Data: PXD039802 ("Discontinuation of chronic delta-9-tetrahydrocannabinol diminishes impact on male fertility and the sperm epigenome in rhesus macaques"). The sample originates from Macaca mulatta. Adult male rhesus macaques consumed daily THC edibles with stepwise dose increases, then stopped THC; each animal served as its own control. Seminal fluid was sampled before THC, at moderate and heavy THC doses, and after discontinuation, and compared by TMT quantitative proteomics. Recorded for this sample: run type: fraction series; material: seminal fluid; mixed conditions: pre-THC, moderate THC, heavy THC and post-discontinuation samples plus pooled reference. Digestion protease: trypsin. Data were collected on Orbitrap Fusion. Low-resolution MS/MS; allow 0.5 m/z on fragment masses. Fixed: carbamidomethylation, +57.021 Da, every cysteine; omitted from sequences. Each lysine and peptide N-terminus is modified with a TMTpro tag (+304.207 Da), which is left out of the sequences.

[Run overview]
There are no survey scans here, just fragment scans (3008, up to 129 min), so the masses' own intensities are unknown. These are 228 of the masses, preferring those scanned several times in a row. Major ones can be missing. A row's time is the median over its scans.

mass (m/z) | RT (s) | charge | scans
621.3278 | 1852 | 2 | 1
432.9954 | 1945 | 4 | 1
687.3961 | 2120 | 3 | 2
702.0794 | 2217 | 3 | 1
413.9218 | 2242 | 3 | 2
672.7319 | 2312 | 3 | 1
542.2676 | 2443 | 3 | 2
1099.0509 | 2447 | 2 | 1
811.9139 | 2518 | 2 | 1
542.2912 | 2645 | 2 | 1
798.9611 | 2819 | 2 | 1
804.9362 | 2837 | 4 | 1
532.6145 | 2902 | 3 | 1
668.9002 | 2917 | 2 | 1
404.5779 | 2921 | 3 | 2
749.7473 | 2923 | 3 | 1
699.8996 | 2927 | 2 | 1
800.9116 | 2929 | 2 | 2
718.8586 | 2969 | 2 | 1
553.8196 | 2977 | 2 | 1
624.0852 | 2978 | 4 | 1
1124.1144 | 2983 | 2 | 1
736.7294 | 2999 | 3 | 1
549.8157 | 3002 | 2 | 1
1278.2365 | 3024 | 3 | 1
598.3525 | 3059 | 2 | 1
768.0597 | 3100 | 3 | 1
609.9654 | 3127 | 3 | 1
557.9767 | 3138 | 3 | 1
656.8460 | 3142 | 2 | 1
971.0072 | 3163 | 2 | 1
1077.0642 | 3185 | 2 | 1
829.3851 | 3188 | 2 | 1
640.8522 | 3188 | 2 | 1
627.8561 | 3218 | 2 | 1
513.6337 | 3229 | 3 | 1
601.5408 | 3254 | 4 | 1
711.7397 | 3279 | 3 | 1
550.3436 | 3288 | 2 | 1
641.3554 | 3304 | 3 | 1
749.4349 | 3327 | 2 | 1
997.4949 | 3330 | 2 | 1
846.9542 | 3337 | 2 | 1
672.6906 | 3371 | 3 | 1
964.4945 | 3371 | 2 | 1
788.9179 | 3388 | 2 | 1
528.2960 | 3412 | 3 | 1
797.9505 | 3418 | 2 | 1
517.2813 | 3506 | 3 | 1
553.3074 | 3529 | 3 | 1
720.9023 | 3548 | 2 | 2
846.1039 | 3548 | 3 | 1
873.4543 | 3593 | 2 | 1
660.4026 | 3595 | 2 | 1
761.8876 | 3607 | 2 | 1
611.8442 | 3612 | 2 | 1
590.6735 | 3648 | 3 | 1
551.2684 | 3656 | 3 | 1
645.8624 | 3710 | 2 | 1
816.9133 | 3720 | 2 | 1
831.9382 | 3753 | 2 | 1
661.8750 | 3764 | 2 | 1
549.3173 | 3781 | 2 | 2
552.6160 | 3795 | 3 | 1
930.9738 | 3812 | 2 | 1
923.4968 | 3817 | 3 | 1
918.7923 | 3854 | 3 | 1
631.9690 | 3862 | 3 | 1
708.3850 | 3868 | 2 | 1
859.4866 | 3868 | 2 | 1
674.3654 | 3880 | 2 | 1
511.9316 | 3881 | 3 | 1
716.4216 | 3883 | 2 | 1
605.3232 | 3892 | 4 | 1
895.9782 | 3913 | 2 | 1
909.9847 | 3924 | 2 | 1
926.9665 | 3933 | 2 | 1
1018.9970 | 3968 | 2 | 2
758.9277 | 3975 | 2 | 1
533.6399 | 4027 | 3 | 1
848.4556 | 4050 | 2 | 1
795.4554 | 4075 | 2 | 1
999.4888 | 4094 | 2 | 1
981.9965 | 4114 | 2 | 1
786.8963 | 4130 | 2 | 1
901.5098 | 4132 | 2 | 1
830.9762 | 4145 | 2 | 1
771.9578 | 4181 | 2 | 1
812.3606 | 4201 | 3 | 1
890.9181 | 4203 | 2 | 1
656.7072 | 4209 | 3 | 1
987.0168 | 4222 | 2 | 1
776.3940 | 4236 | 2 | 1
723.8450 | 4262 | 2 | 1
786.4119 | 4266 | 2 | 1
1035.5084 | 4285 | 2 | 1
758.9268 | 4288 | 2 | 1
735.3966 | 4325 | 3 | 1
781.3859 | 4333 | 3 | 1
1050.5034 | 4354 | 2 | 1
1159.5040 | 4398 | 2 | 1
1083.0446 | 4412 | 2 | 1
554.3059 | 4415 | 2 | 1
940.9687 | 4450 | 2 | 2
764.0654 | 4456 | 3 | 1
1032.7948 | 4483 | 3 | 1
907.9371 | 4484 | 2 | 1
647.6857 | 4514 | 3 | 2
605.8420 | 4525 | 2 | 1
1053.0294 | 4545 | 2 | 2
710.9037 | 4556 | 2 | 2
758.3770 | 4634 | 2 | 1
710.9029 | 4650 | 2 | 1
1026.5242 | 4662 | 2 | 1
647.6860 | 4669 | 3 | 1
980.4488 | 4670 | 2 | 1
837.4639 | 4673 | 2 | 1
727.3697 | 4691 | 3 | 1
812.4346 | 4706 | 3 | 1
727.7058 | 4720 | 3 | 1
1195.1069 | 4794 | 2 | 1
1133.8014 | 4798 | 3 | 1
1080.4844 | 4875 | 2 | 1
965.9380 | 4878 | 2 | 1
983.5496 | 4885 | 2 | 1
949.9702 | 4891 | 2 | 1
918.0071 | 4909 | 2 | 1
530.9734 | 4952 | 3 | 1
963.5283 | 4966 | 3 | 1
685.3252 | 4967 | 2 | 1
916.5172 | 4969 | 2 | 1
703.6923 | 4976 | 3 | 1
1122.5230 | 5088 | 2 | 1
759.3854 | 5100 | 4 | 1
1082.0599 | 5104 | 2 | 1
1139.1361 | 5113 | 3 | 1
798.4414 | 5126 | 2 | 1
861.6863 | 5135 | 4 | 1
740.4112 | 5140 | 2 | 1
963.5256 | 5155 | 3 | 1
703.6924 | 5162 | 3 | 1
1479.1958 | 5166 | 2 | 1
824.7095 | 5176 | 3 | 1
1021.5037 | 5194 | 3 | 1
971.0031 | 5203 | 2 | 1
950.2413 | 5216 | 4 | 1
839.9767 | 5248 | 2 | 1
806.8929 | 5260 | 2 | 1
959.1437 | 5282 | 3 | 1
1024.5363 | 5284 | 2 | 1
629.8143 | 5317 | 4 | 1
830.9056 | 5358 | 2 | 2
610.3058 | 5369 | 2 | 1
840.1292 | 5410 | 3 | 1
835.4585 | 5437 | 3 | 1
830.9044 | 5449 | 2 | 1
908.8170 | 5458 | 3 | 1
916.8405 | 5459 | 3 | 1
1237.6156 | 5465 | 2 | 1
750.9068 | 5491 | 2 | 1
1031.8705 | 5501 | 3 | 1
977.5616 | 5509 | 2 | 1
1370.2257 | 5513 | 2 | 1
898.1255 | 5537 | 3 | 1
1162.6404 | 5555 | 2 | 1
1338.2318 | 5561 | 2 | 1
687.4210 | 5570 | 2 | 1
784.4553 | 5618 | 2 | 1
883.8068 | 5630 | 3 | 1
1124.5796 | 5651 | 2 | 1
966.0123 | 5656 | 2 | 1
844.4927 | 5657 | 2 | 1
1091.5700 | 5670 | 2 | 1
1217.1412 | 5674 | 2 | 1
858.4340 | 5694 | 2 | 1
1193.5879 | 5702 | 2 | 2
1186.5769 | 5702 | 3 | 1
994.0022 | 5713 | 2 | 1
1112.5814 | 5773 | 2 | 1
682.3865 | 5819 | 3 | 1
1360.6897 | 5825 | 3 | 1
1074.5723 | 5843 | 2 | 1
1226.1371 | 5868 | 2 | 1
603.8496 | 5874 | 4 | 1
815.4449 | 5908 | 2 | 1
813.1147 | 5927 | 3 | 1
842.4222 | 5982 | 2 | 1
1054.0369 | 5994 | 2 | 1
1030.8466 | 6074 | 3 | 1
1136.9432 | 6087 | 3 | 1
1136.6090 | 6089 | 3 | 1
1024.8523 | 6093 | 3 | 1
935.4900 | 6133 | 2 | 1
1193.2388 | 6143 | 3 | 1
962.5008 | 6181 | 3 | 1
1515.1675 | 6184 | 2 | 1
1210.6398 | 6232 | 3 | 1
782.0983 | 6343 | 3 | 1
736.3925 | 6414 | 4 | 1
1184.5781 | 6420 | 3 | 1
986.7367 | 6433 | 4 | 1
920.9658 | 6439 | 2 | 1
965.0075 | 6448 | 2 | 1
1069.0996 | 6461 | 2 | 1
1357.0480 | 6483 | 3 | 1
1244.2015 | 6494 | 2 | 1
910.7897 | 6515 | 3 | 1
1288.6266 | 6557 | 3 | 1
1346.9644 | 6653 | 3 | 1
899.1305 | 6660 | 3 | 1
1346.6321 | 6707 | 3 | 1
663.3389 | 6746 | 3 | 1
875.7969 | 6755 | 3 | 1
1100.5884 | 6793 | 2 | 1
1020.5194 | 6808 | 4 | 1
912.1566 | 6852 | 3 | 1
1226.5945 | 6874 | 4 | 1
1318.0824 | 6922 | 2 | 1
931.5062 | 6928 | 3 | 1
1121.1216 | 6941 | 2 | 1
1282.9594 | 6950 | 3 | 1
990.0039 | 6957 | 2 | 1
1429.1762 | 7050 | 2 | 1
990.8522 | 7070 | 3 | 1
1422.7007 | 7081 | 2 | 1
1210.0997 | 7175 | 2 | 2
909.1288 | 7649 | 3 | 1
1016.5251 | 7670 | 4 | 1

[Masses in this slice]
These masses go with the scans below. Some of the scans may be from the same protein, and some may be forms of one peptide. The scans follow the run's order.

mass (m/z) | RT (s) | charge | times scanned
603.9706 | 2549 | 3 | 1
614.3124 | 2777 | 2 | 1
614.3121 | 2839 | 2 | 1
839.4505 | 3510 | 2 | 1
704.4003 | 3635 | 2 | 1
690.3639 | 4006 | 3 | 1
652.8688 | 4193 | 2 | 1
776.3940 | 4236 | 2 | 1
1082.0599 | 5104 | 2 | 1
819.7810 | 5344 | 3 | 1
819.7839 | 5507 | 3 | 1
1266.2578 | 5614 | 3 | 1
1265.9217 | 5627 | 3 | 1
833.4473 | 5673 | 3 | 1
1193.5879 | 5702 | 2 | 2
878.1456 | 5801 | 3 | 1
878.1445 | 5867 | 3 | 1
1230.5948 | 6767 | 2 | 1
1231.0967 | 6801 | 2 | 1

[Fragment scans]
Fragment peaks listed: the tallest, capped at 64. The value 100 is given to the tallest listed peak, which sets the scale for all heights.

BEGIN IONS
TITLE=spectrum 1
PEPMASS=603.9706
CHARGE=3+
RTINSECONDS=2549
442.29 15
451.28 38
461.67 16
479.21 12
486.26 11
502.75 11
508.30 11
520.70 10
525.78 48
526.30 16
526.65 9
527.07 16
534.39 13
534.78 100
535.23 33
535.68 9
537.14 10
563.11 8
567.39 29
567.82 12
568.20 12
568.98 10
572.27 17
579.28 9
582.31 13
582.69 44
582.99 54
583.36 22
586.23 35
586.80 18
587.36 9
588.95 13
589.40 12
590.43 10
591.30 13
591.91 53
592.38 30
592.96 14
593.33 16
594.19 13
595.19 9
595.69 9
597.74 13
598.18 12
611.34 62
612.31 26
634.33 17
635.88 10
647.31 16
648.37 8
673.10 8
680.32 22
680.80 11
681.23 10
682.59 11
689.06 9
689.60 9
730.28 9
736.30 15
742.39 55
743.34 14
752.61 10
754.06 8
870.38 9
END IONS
Peak assignments:
y1 +K: 451.28
y2 +C: 611.34
y3 +M: 742.39
y4 +Q: 870.38
y5(2+) +T: 486.26
b1 +H: 442.29
b2 +M[+15.9949]: 589.40
b6(2+): 534.78
b8(2+) +MC: 680.32
y2+i: 612.31
y3+i: 743.34
Candidate sequences:
#1 HM[+15.9949]YSTQMCK [0.99]

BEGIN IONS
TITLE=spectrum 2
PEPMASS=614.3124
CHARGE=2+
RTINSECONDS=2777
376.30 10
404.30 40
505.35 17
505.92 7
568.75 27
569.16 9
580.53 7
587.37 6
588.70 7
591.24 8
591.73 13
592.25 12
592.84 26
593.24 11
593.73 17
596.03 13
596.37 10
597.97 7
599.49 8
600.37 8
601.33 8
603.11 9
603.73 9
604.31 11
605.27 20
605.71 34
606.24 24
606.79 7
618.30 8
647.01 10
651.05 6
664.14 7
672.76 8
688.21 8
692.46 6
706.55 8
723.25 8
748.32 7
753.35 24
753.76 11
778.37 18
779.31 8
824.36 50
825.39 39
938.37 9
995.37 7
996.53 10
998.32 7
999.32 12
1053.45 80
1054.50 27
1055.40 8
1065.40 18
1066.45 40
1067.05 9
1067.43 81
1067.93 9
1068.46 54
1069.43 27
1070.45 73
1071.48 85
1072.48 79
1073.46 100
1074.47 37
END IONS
Peak assignments:
y5: 723.25
y6 +T: 824.36
b1 +V: 404.30
b2 +T: 505.35
b3 +L: 618.30
b4 +C: 778.37
b5 +C: 938.37
b6 +D: 1053.45
y4-H2O: 592.25
a1: 376.30
prec-H2O(2+): 605.71
b4+i: 779.31
b6+i: 1054.50
Candidate sequences:
#1 VTLCCDR [0.99]

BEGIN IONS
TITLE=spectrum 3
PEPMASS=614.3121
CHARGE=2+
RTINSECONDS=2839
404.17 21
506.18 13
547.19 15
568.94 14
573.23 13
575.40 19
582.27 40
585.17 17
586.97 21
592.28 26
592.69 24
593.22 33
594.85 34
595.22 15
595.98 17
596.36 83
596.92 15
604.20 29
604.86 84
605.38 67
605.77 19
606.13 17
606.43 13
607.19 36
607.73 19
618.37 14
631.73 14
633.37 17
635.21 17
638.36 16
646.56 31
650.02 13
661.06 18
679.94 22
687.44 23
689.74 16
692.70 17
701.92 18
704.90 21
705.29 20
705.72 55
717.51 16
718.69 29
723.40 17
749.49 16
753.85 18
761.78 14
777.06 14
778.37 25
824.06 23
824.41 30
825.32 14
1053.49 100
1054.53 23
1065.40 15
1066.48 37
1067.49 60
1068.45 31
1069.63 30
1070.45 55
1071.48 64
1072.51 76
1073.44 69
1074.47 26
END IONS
The same precursor as scan 2. Recurring here: scan 2's b1, b3, b4, b6, y5 and y6.
Peak assignments:
y5: 723.40
y6 +T: 824.41
b1 +V: 404.17
b3 +TL: 618.37
b4 +C: 778.37
b6 +CD: 1053.49
y5-H2O: 705.29
prec-H2O(2+): 605.38
y6+i: 825.32
b6+i: 1054.53
Candidate sequences:
#1 VTLCCDR [0.95]

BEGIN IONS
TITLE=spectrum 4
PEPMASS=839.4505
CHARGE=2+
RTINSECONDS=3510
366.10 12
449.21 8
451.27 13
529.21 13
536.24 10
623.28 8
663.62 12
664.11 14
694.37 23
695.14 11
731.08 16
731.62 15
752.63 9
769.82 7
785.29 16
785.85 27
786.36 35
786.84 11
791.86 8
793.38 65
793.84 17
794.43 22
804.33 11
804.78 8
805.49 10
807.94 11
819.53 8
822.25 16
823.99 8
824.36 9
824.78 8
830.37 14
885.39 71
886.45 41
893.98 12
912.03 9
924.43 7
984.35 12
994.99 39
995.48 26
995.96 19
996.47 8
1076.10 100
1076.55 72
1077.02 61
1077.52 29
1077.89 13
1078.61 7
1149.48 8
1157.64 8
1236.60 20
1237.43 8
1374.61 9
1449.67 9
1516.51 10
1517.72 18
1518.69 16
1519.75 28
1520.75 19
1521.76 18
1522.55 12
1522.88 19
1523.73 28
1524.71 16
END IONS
Peak assignments:
y5: 529.21
y8 +PCV: 885.39
b2 +GS: 449.21
b3 +S: 536.24
b4 +S: 623.28
b5 +A: 694.37
b6 +V: 793.38
b9 +PCV: 1149.48
b10 +S: 1236.60
prec-H2O(2+): 830.37
y8+i: 886.45
b10+i: 1237.43
Candidate sequences:
#1 GSSSAVPCVSPGLR [0.99]

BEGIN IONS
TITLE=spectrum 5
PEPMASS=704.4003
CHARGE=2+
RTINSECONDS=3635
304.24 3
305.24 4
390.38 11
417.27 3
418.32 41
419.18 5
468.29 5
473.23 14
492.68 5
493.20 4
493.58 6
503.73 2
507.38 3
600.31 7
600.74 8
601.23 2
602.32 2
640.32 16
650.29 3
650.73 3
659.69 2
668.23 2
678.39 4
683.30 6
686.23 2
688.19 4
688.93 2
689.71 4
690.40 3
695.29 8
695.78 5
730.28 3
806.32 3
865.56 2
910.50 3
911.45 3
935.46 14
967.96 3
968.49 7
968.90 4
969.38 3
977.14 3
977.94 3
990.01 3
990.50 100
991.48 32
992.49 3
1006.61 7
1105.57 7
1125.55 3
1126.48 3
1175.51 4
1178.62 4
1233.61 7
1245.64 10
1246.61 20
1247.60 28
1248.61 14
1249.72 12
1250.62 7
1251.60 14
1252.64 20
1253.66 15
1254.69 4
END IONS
Peak assignments:
y4: 473.23
y5 +E: 602.32
y6 +Q: 730.28
y8 +PY: 990.50
b1 +L: 418.32
b3 +PY: 678.39
b5 +QE: 935.46
b6 +A: 1006.61
b7 +V: 1105.57
b8 +Q: 1233.61
a1: 390.38
a3: 650.29
prec-H2O(2+): 695.29
b1+i: 419.18
y8+i: 991.48
Candidate sequences:
#1 LPYQEAVQR [0.99]

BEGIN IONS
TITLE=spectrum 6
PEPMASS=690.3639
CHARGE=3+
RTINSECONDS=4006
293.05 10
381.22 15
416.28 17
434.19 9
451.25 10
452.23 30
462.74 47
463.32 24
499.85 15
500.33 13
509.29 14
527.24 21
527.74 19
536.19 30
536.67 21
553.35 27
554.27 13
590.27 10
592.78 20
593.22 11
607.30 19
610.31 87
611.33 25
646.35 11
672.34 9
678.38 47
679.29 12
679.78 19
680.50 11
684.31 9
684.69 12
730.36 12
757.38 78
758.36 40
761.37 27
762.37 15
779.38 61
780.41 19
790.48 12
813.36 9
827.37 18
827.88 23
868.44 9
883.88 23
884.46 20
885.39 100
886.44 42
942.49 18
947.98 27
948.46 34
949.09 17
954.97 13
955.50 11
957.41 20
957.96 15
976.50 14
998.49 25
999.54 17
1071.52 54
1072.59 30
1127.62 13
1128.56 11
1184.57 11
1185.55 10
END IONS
Peak assignments:
y3 +LQR: 416.28
y4 +H: 553.35
y5 +G: 610.31
y6 +F: 757.38
y7 +Q: 885.39
y8 +I: 998.49
y8(2+): 499.85
y9 +E: 1127.62
b3 +SSQ: 607.30
b4 +A: 678.38
b5 +T: 779.38
b6 +Y: 942.49
b7 +E: 1071.52
b8 +I: 1184.57
b8(2+): 592.78
b10(2+) +QF: 730.36
b12(2+) +GH: 827.88
b13(2+) +L: 883.88
b14(2+) +Q: 948.46
y7-NH3: 868.44
b3-NH3: 590.27
b5-H2O: 761.37
b7-H2O(2+): 527.24
a2: 451.25
b7(2+) or y4-NH3: 536.19
y5+i: 611.33
b4+i: 679.29
y6+i: 758.36
b5+i: 780.41
y7+i: 886.44
y8+i: 999.54
b7+i: 1072.59
y9+i: 1128.56
b8+i: 1185.55
Candidate sequences:
#1 SSQATYEIQFGHLQR [0.99]

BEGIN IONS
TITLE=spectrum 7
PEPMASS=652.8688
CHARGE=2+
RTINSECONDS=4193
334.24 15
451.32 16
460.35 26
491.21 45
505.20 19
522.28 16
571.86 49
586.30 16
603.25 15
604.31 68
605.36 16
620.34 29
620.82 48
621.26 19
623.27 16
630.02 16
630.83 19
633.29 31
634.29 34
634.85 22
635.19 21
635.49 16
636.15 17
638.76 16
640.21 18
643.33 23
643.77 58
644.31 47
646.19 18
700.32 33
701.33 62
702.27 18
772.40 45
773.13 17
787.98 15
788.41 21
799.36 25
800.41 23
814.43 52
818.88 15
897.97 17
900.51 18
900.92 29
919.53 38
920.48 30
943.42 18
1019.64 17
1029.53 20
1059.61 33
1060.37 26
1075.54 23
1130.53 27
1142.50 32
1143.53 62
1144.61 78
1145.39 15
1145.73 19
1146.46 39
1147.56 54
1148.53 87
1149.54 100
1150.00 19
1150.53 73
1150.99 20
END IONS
Peak assignments:
y6: 701.33
y7 +L: 814.43
y8 +E: 943.42
b2 +GE: 491.21
b5 +LPA: 772.40
b7 +WA: 1029.53
b8 +T: 1130.53
a1: 334.24
b3-H2O or y5-H2O: 586.30
y5 or b3: 604.31
prec-H2O(2+): 643.77
y6+i: 702.27
Candidate sequences:
#1 GELPAWATR [0.99]

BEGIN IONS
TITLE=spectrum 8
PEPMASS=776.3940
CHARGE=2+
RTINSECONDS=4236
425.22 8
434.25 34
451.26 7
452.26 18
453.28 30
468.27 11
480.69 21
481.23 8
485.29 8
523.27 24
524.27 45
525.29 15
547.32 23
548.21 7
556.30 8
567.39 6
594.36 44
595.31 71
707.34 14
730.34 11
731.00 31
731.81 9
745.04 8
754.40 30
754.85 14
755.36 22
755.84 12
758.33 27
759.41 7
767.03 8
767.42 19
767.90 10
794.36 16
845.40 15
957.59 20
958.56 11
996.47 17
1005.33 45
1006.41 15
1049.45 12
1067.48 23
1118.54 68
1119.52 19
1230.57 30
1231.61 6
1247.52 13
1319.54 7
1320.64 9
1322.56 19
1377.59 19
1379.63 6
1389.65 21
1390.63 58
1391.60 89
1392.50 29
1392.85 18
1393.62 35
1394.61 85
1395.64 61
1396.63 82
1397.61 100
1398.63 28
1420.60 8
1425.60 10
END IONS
Peak assignments:
y3 +YFR: 485.29
y4 +A: 556.30
y6 +TT: 758.33
y7 +S: 845.40
y8 +C: 1005.33
y9 +L: 1118.54
b1 +E: 434.25
b2 +L: 547.32
b3 +C: 707.34
b4 +S: 794.36
b6 +TT: 996.47
b7 +A: 1067.48
b8 +Y: 1230.57
b9 +F: 1377.59
y3-NH3: 468.27
b7-H2O: 1049.45
prec-H2O(2+): 767.42
b2+i: 548.21
y6+i: 759.41
y8+i: 1006.41
y9+i: 1119.52
b8+i: 1231.61
Candidate sequences:
#1 ELCSTTAYFR [0.99]

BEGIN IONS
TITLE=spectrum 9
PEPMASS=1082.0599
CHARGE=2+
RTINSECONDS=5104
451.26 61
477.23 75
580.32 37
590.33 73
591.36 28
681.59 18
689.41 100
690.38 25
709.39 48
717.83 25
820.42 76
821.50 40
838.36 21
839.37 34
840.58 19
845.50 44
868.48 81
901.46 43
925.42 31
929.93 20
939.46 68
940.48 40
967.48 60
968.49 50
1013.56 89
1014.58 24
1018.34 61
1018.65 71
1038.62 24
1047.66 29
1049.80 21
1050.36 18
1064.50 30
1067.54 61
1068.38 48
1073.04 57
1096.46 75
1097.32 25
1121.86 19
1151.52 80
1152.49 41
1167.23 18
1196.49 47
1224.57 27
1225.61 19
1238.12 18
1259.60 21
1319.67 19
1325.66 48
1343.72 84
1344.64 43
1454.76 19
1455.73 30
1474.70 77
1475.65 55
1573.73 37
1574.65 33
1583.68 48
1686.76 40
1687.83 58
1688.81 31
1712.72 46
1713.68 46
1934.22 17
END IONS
Peak assignments:
y1 +K: 451.26
y2 +E: 580.32
y3 +E: 709.39
y4 +E: 838.36
y5 +T: 939.46
y7 +GA: 1067.54
y8 +E: 1196.49
y9 +F: 1343.72
y10 +M: 1474.70
y11 +V: 1573.73
y12 +I: 1686.76
y13(2+) +D: 901.46
b2 +GD: 477.23
b3 +I: 590.33
b4 +V: 689.41
b5 +M: 820.42
b6 +F: 967.48
b7 +E: 1096.46
b9 +GA: 1224.57
b10 +T: 1325.66
b11 +E: 1454.76
b12 +E: 1583.68
b13 +E: 1712.72
prec-H2O(2+): 1073.04
b3+i: 591.36
b4+i: 690.38
b5+i: 821.50
y5+i: 940.48
y7+i: 1068.38
b7+i: 1097.32
b9+i: 1225.61
y9+i: 1344.64
y10+i: 1475.65
y11+i: 1574.65
b13+i: 1713.68
Candidate sequences:
#1 GDIVMFEGATEEEK [0.99]

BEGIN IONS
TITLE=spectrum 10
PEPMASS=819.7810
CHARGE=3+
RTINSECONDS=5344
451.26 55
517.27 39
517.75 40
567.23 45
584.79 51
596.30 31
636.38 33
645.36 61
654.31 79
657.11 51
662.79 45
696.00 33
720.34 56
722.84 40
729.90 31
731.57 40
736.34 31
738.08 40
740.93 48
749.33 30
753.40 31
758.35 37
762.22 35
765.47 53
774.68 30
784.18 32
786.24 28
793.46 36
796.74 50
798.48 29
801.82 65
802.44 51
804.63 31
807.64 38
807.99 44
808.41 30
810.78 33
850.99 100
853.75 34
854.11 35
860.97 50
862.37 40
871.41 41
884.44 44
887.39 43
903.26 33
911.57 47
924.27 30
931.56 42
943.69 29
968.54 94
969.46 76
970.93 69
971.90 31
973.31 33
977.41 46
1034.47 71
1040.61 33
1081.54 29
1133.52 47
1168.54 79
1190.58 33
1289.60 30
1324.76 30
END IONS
Peak assignments:
y4: 517.27
y5 +H: 654.31
y6 +V: 753.40
y8 +SA: 911.57
y9 +G: 968.54
y10 +I: 1081.54
y11 +S: 1168.54
y11(2+): 584.79
y13 +GV: 1324.76
y13(2+): 662.79
y15(2+) +GV: 740.93
y16(2+) +D: 798.48
b4: 749.33
b5 +L: 862.37
b6 +D: 977.41
b7 +G: 1034.47
b8 +V: 1133.52
b9 +G: 1190.58
b10 +V: 1289.60
b10(2+): 645.36
b17(2+): 970.93
Candidate sequences:
#1 VSEELDGVGVSIGSAVHTQLR [0.99]

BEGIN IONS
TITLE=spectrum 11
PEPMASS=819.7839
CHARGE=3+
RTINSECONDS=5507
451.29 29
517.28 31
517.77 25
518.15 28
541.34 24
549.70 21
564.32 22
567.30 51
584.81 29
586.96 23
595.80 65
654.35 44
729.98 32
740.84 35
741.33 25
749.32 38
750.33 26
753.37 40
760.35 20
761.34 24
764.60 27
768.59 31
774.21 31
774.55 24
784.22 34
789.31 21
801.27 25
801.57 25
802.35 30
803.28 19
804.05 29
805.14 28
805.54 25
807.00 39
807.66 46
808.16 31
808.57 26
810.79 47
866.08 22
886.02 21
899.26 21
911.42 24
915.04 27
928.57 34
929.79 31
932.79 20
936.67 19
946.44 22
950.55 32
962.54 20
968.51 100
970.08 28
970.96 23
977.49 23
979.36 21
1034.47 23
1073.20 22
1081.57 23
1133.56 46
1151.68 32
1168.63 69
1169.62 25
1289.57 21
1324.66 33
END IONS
The same precursor as scan 10, but 3 min later. The peaks in common include that scan's y6, y8, y9, y10, y11, y11(2+), y13 and y15(2+).
Peak assignments:
y4: 517.28
y5 +H: 654.35
y6 +V: 753.37
y8 +SA: 911.42
y9 +G: 968.51
y10 +I: 1081.57
y10(2+): 541.34
y11 +S: 1168.63
y11(2+): 584.81
y13 +GV: 1324.66
y15(2+) +GV: 740.84
b4: 749.32
b6 +LD: 977.49
b7 +G: 1034.47
b8 +V: 1133.56
b10 +GV: 1289.57
b13(2+) +SIG: 774.21
y11+i: 1169.62
Candidate sequences:
#1 VSEELDGVGVSIGSAVHTQLR [0.99]

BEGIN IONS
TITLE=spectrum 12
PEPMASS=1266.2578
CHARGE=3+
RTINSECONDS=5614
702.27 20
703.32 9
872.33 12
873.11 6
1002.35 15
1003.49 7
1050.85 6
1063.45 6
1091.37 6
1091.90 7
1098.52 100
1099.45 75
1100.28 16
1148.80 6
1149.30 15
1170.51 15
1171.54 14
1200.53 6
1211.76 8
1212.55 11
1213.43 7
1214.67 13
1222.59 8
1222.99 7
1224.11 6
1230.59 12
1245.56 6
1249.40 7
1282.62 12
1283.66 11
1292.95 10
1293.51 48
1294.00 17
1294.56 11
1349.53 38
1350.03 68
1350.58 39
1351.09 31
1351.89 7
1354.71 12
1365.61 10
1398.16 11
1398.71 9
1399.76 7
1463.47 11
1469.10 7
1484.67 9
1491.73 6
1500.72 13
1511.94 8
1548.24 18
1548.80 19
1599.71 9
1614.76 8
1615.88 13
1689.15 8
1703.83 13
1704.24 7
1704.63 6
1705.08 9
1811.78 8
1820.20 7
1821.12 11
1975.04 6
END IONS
Peak assignments:
y6: 702.27
y8 +GI: 872.33
y10 +PE: 1098.52
y11 +I: 1211.76
y12 +A: 1282.62
y14 +FA: 1500.72
y15 +N[+0.9840]: 1615.88
y22(2+): 1200.53
y25(2+) +APM: 1349.53
y26(2+) +P: 1398.16
y30(2+): 1689.15
b5: 1002.35
b7 +PA: 1170.51
b18(2+): 1222.59
b20(2+) +AA: 1293.51
b21(2+) +I: 1350.58
b23(2+) +PE: 1463.47
b24(2+) +G: 1491.73
b25(2+) +I: 1548.24
b28(2+) +PVD: 1703.83
b30(2+) +SE: 1811.78
b17(2+) or y21(2+): 1149.30
y6+i: 703.32
b5+i: 1003.49
b7+i: 1171.54
y12+i: 1283.66
Candidate sequences:
#1 DCVCYPAPMTVSCQAHN[+0.9840]FAAIPEGIPVDSER [0.55]
#2 DCVCYPAPMTVSCQ[+0.9840]AHNFAAIPEGIPVDSER [0.25]

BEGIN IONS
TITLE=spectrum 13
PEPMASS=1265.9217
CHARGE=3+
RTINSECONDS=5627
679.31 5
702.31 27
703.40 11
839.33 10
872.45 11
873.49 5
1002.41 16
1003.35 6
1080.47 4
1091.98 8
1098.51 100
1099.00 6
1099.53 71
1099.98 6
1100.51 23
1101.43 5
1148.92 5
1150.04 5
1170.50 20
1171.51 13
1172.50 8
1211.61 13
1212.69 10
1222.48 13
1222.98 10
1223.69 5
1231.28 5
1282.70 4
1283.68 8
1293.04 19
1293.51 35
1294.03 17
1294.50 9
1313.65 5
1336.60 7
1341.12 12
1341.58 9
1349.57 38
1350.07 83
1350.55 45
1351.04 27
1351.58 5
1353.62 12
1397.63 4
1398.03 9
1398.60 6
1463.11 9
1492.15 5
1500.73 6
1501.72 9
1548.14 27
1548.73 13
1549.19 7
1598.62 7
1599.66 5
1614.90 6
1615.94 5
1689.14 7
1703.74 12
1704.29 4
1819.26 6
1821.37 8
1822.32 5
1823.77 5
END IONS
Peak assignments:
y6: 702.31
y8 +GI: 872.45
y10 +PE: 1098.51
y11 +I: 1211.61
y12 +A: 1282.70
y13 +A: 1353.62
y14 +F: 1500.73
y15 +N: 1614.90
y24(2+): 1313.65
y26(2+) +PA: 1397.63
b3 +DCV: 679.31
b4 +C: 839.33
b5 +Y: 1002.41
b7 +PA: 1170.50
b9 +PM: 1398.60
b11 +TV: 1598.62
b18(2+): 1222.48
b20(2+) +AA: 1293.51
b21(2+) +I: 1350.07
b23(2+) +PE: 1463.11
b25(2+) +GI: 1548.14
b28(2+) +PVD: 1703.74
y10-H2O: 1080.47
y13-NH3: 1336.60
y6+i: 703.40
y8+i: 873.49
b5+i: 1003.35
b7+i: 1171.51
y11+i: 1212.69
b11+i: 1599.66
y15+i: 1615.94
Candidate sequences:
#1 DCVCYPAPMTVSCQAHNFAAIPEGIPVDSER [0.99]

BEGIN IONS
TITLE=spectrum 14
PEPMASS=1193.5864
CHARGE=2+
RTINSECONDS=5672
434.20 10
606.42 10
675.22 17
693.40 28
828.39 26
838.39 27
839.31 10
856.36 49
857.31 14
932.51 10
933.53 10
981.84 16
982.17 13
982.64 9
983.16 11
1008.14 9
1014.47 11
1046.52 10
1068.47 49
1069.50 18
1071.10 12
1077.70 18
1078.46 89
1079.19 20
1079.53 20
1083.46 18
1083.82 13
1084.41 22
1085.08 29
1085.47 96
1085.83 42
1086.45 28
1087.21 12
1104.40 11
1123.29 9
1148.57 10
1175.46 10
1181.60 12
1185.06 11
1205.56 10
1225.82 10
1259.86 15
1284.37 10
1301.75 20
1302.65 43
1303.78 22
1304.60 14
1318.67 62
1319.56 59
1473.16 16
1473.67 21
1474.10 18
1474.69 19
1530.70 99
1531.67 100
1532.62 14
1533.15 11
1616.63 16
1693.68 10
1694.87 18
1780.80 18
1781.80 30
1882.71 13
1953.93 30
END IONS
Peak assignments:
y7: 932.51
y9 +CL: 1205.56
y10 +L: 1318.67
y12 +PN[+0.9840]: 1530.70
y13 +Y: 1693.68
y14 +S: 1780.80
b1 +E: 434.20
b3 +AT: 606.42
b4 +S: 693.40
b5 +Y: 856.36
b7 +PN[+0.9840]: 1068.47
b8 +L: 1181.60
b5-H2O: 838.39
a5: 828.39
b5-H2O+i: 839.31
b5+i: 857.31
b7+i: 1069.50
y10+i: 1319.56
y12+i: 1531.67
Candidate sequences:
#1 EATSYPN[+0.9840]LCLQNSEWLR [0.90]

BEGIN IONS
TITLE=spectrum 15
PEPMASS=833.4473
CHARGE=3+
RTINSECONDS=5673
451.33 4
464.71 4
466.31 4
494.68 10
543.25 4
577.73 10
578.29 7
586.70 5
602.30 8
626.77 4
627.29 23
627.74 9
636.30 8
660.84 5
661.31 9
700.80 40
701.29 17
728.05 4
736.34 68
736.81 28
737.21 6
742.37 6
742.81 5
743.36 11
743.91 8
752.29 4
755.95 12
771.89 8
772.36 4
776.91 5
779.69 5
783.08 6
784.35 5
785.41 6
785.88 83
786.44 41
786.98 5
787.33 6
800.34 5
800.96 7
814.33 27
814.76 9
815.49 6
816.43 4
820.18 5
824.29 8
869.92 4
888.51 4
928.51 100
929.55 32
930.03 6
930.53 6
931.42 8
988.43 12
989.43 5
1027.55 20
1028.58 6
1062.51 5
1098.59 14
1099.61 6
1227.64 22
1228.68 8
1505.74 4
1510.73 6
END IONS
Peak assignments:
y8: 928.51
y8(2+): 464.71
y9 +V: 1027.55
y10 +A: 1098.59
y11 +E: 1227.64
y14 +PSV: 1510.73
y14(2+): 755.95
y15(2+) +G: 784.35
b2 +TH: 543.25
b4 +EQ: 800.34
b5 +M: 931.42
b5(2+): 466.31
b6 +G: 988.43
b6(2+): 494.68
b8(2+) +PS: 586.70
b9(2+) +V: 636.30
b10(2+) +E: 700.80
b11(2+) +A: 736.34
b12(2+) +V: 785.88
b17(2+): 1062.51
y7-NH3: 814.33
b8-H2O(2+): 577.73
b9-H2O(2+): 627.29
a4: 772.36
y8+i: 929.55
b6+i: 989.43
y9+i: 1028.58
y10+i: 1099.61
y11+i: 1228.68
Candidate sequences:
#1 THEQMGPSVEAVPETLLSLR [0.99]

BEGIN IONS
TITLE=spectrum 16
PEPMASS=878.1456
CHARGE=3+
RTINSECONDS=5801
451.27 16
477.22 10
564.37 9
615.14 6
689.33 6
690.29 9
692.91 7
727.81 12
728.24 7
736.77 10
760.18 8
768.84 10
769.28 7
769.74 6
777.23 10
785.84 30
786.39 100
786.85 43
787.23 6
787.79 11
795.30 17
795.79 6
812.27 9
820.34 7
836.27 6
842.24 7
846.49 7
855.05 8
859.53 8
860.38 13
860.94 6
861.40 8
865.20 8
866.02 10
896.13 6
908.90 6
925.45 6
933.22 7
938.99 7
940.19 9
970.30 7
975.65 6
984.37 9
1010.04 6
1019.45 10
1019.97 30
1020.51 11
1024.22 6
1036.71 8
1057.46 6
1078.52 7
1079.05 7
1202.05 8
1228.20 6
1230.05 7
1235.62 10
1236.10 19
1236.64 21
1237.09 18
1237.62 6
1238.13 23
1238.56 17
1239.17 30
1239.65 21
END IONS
Compared with scan 9, this peptide measures about 469.31 Da heavier. Recurring here: that scan's b2, b4 and b5.
Peak assignments:
y11(2+): 768.84
b2 +GD: 477.22
b4 +IV: 689.33
b5 +M: 820.34
b11(2+): 727.81
Candidate sequences:
#1 GDIVMFEGATEEEKLLSR [0.90]

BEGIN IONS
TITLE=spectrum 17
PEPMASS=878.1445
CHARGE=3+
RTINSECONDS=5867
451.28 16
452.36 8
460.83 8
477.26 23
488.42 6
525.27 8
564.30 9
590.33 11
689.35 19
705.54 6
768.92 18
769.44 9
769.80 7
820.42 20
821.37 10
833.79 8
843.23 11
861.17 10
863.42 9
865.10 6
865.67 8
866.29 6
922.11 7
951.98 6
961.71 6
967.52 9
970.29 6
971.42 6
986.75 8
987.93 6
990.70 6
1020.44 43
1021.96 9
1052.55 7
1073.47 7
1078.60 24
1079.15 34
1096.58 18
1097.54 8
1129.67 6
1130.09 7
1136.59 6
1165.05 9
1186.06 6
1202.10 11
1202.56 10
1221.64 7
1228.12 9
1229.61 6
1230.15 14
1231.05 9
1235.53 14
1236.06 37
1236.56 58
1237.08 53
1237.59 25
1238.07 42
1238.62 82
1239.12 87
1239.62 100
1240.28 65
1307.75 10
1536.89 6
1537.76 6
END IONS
Same precursor as scan 16. Shared peaks include scan 16's b2, b4, b5 and y11(2+).
Peak assignments:
y4: 488.42
y5(2+) +K: 460.83
y6(2+) +E: 525.27
y8 +EE: 1307.75
y11 +GAT: 1536.89
y11(2+): 768.92
y12(2+) +E: 833.79
y15(2+) +VMF: 1021.96
b2 +GD: 477.26
b3 +I: 590.33
b4 +V: 689.35
b5 +M: 820.42
b6 +F: 967.52
b7 +E: 1096.58
b15(2+): 1130.09
b16(2+) +L: 1186.06
b17(2+) +S: 1230.15
y16(2+) or b7-H2O: 1078.60
b5+i: 821.37
b7+i: 1097.54
y11+i: 1537.76
Candidate sequences:
#1 GDIVMFEGATEEEKLLSR [0.99]

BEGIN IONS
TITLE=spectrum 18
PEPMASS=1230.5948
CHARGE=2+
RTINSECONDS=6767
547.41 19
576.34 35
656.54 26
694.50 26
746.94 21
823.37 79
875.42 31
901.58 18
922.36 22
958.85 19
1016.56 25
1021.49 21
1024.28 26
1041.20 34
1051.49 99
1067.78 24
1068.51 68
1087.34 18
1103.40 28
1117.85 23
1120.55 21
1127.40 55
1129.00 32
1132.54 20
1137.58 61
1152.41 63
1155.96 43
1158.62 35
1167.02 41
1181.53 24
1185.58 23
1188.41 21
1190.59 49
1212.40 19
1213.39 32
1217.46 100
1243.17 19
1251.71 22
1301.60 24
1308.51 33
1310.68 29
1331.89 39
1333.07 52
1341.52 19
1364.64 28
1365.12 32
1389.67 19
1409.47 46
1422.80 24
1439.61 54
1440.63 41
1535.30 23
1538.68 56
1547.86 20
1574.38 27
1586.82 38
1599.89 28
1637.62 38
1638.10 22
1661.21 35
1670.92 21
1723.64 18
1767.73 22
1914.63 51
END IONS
Peak assignments:
y5: 576.34
y8 +CWV: 1021.49
y11 +GTE: 1308.51
y12 +T: 1409.47
y13 +E: 1538.68
y14 +V: 1637.62
b2 +EL: 547.41
b3 +F: 694.50
b4 +E: 823.37
b5 +V: 922.36
b6 +E: 1051.49
b7 +T: 1152.41
b9 +GT: 1310.68
b10 +E: 1439.61
b12-H2O: 1767.73
a8: 1181.53
b10+i: 1440.63
Candidate sequences:
#1 ELFEVETGTECWVTGWGR [0.99]

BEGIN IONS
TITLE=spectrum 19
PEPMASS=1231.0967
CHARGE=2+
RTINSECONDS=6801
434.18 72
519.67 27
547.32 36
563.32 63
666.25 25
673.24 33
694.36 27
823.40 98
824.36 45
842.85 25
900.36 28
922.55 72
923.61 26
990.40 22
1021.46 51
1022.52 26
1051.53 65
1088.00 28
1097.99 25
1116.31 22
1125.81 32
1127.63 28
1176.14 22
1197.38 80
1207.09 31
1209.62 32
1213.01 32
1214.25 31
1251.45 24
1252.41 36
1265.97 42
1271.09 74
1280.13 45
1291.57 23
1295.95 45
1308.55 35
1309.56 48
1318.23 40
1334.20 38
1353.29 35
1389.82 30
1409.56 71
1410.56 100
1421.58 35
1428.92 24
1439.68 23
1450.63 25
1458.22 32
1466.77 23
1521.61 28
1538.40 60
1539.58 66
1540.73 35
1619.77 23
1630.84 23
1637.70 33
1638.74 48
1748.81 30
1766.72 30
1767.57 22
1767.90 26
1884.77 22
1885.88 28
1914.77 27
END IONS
Peak assignments:
y8: 1021.46
y10 +TE: 1251.45
y11 +G: 1308.55
y12 +T: 1409.56
y14 +VE: 1637.70
y15 +E: 1766.72
b1 +E: 434.18
b2 +L: 547.32
b3 +F: 694.36
b4 +E: 823.40
b5 +V: 922.55
b6 +E: 1051.53
b8 +TG: 1209.62
b10 +TE: 1439.68
b13 +CWV: 1884.77
y11-NH3: 1291.57
y13-NH3: 1521.61
y14-H2O: 1619.77
y15-H2O: 1748.81
a3: 666.25
b4+i: 824.36
b5+i: 923.61
y8+i: 1022.52
y15+i: 1767.57
b13+i: 1885.88
Candidate sequences:
#1 ELFEVETGTECWVTGWGR picked at isotope +1 [0.99]

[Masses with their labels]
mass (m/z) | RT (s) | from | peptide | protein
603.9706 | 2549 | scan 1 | HM[+15.9949]YSTQMCK | PATE4
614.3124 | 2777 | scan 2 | VTLCCDR | PATE4
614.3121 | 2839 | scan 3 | VTLCCDR | PATE4
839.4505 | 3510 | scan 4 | GSSSAVPCVSPGLR | LRRCT domain-containing protein (G7NHT1)
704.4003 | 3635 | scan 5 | LPYQEAVQR | MAN2C1
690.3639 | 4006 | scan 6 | SSQATYEIQFGHLQR | MAN2C1
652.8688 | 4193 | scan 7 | GELPAWATR | PROM2
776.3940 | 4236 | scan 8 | ELCSTTAYFR | PATE4
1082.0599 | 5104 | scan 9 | GDIVMFEGATEEEK | CES5A
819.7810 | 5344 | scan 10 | VSEELDGVGVSIGSAVHTQLR | PROM2
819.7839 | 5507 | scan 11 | VSEELDGVGVSIGSAVHTQLR | PROM2
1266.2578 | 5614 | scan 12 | DCVCYPAPMTVSCQAHN[+0.9840]FAAIPEGIPVDSER (site uncertain) | LRRCT domain-containing protein (G7NHT1)
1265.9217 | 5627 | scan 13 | DCVCYPAPMTVSCQAHNFAAIPEGIPVDSER | LRRCT domain-containing protein (G7NHT1)
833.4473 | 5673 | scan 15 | THEQMGPSVEAVPETLLSLR | PROM2
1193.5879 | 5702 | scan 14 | EATSYPN[+0.9840]LCLQNSEWLR | CES5A
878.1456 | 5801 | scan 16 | GDIVMFEGATEEEKLLSR | CES5A
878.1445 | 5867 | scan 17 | GDIVMFEGATEEEKLLSR | CES5A
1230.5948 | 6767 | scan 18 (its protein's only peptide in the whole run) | ELFEVETGTECWVTGWGR | PRSS45P (rests on one peptide)
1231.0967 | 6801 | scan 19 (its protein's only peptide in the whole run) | ELFEVETGTECWVTGWGR picked at isotope +1 | PRSS45P (rests on one peptide)

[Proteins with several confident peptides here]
- Scans 1, 2, 3 and 8: 3 peptides of Prostate and testis expressed 4 (PATE4, G7NCX6). These scans cover residues 49-58, 62-70 and 86-92 of its 98 residues.
- Scans 4, 12 and 13: 2 peptides of LRRCT domain-containing protein (EGK_07993, G7NHT1). These scans cover residues 46-76 and 293-306 of its 463 residues.
- Scans 5 and 6: 2 peptides of Alpha-mannosidase 2C1 (MAN2C1, I0FGW0). These scans cover residues 54-62 and 821-835 of its 1040 residues.
- Scans 7, 10, 11 and 15: 3 peptides of Prominin 2 (PROM2, A0A5F8ALX6). These scans cover residues 179-198, 222-242 and 713-721 of its 834 residues.
- Scans 9, 14, 16 and 17: 3 peptides of Carboxylic ester hydrolase (CES5A, F7AIM4). These scans cover residues 115-131 and 497-514 of its 604 residues.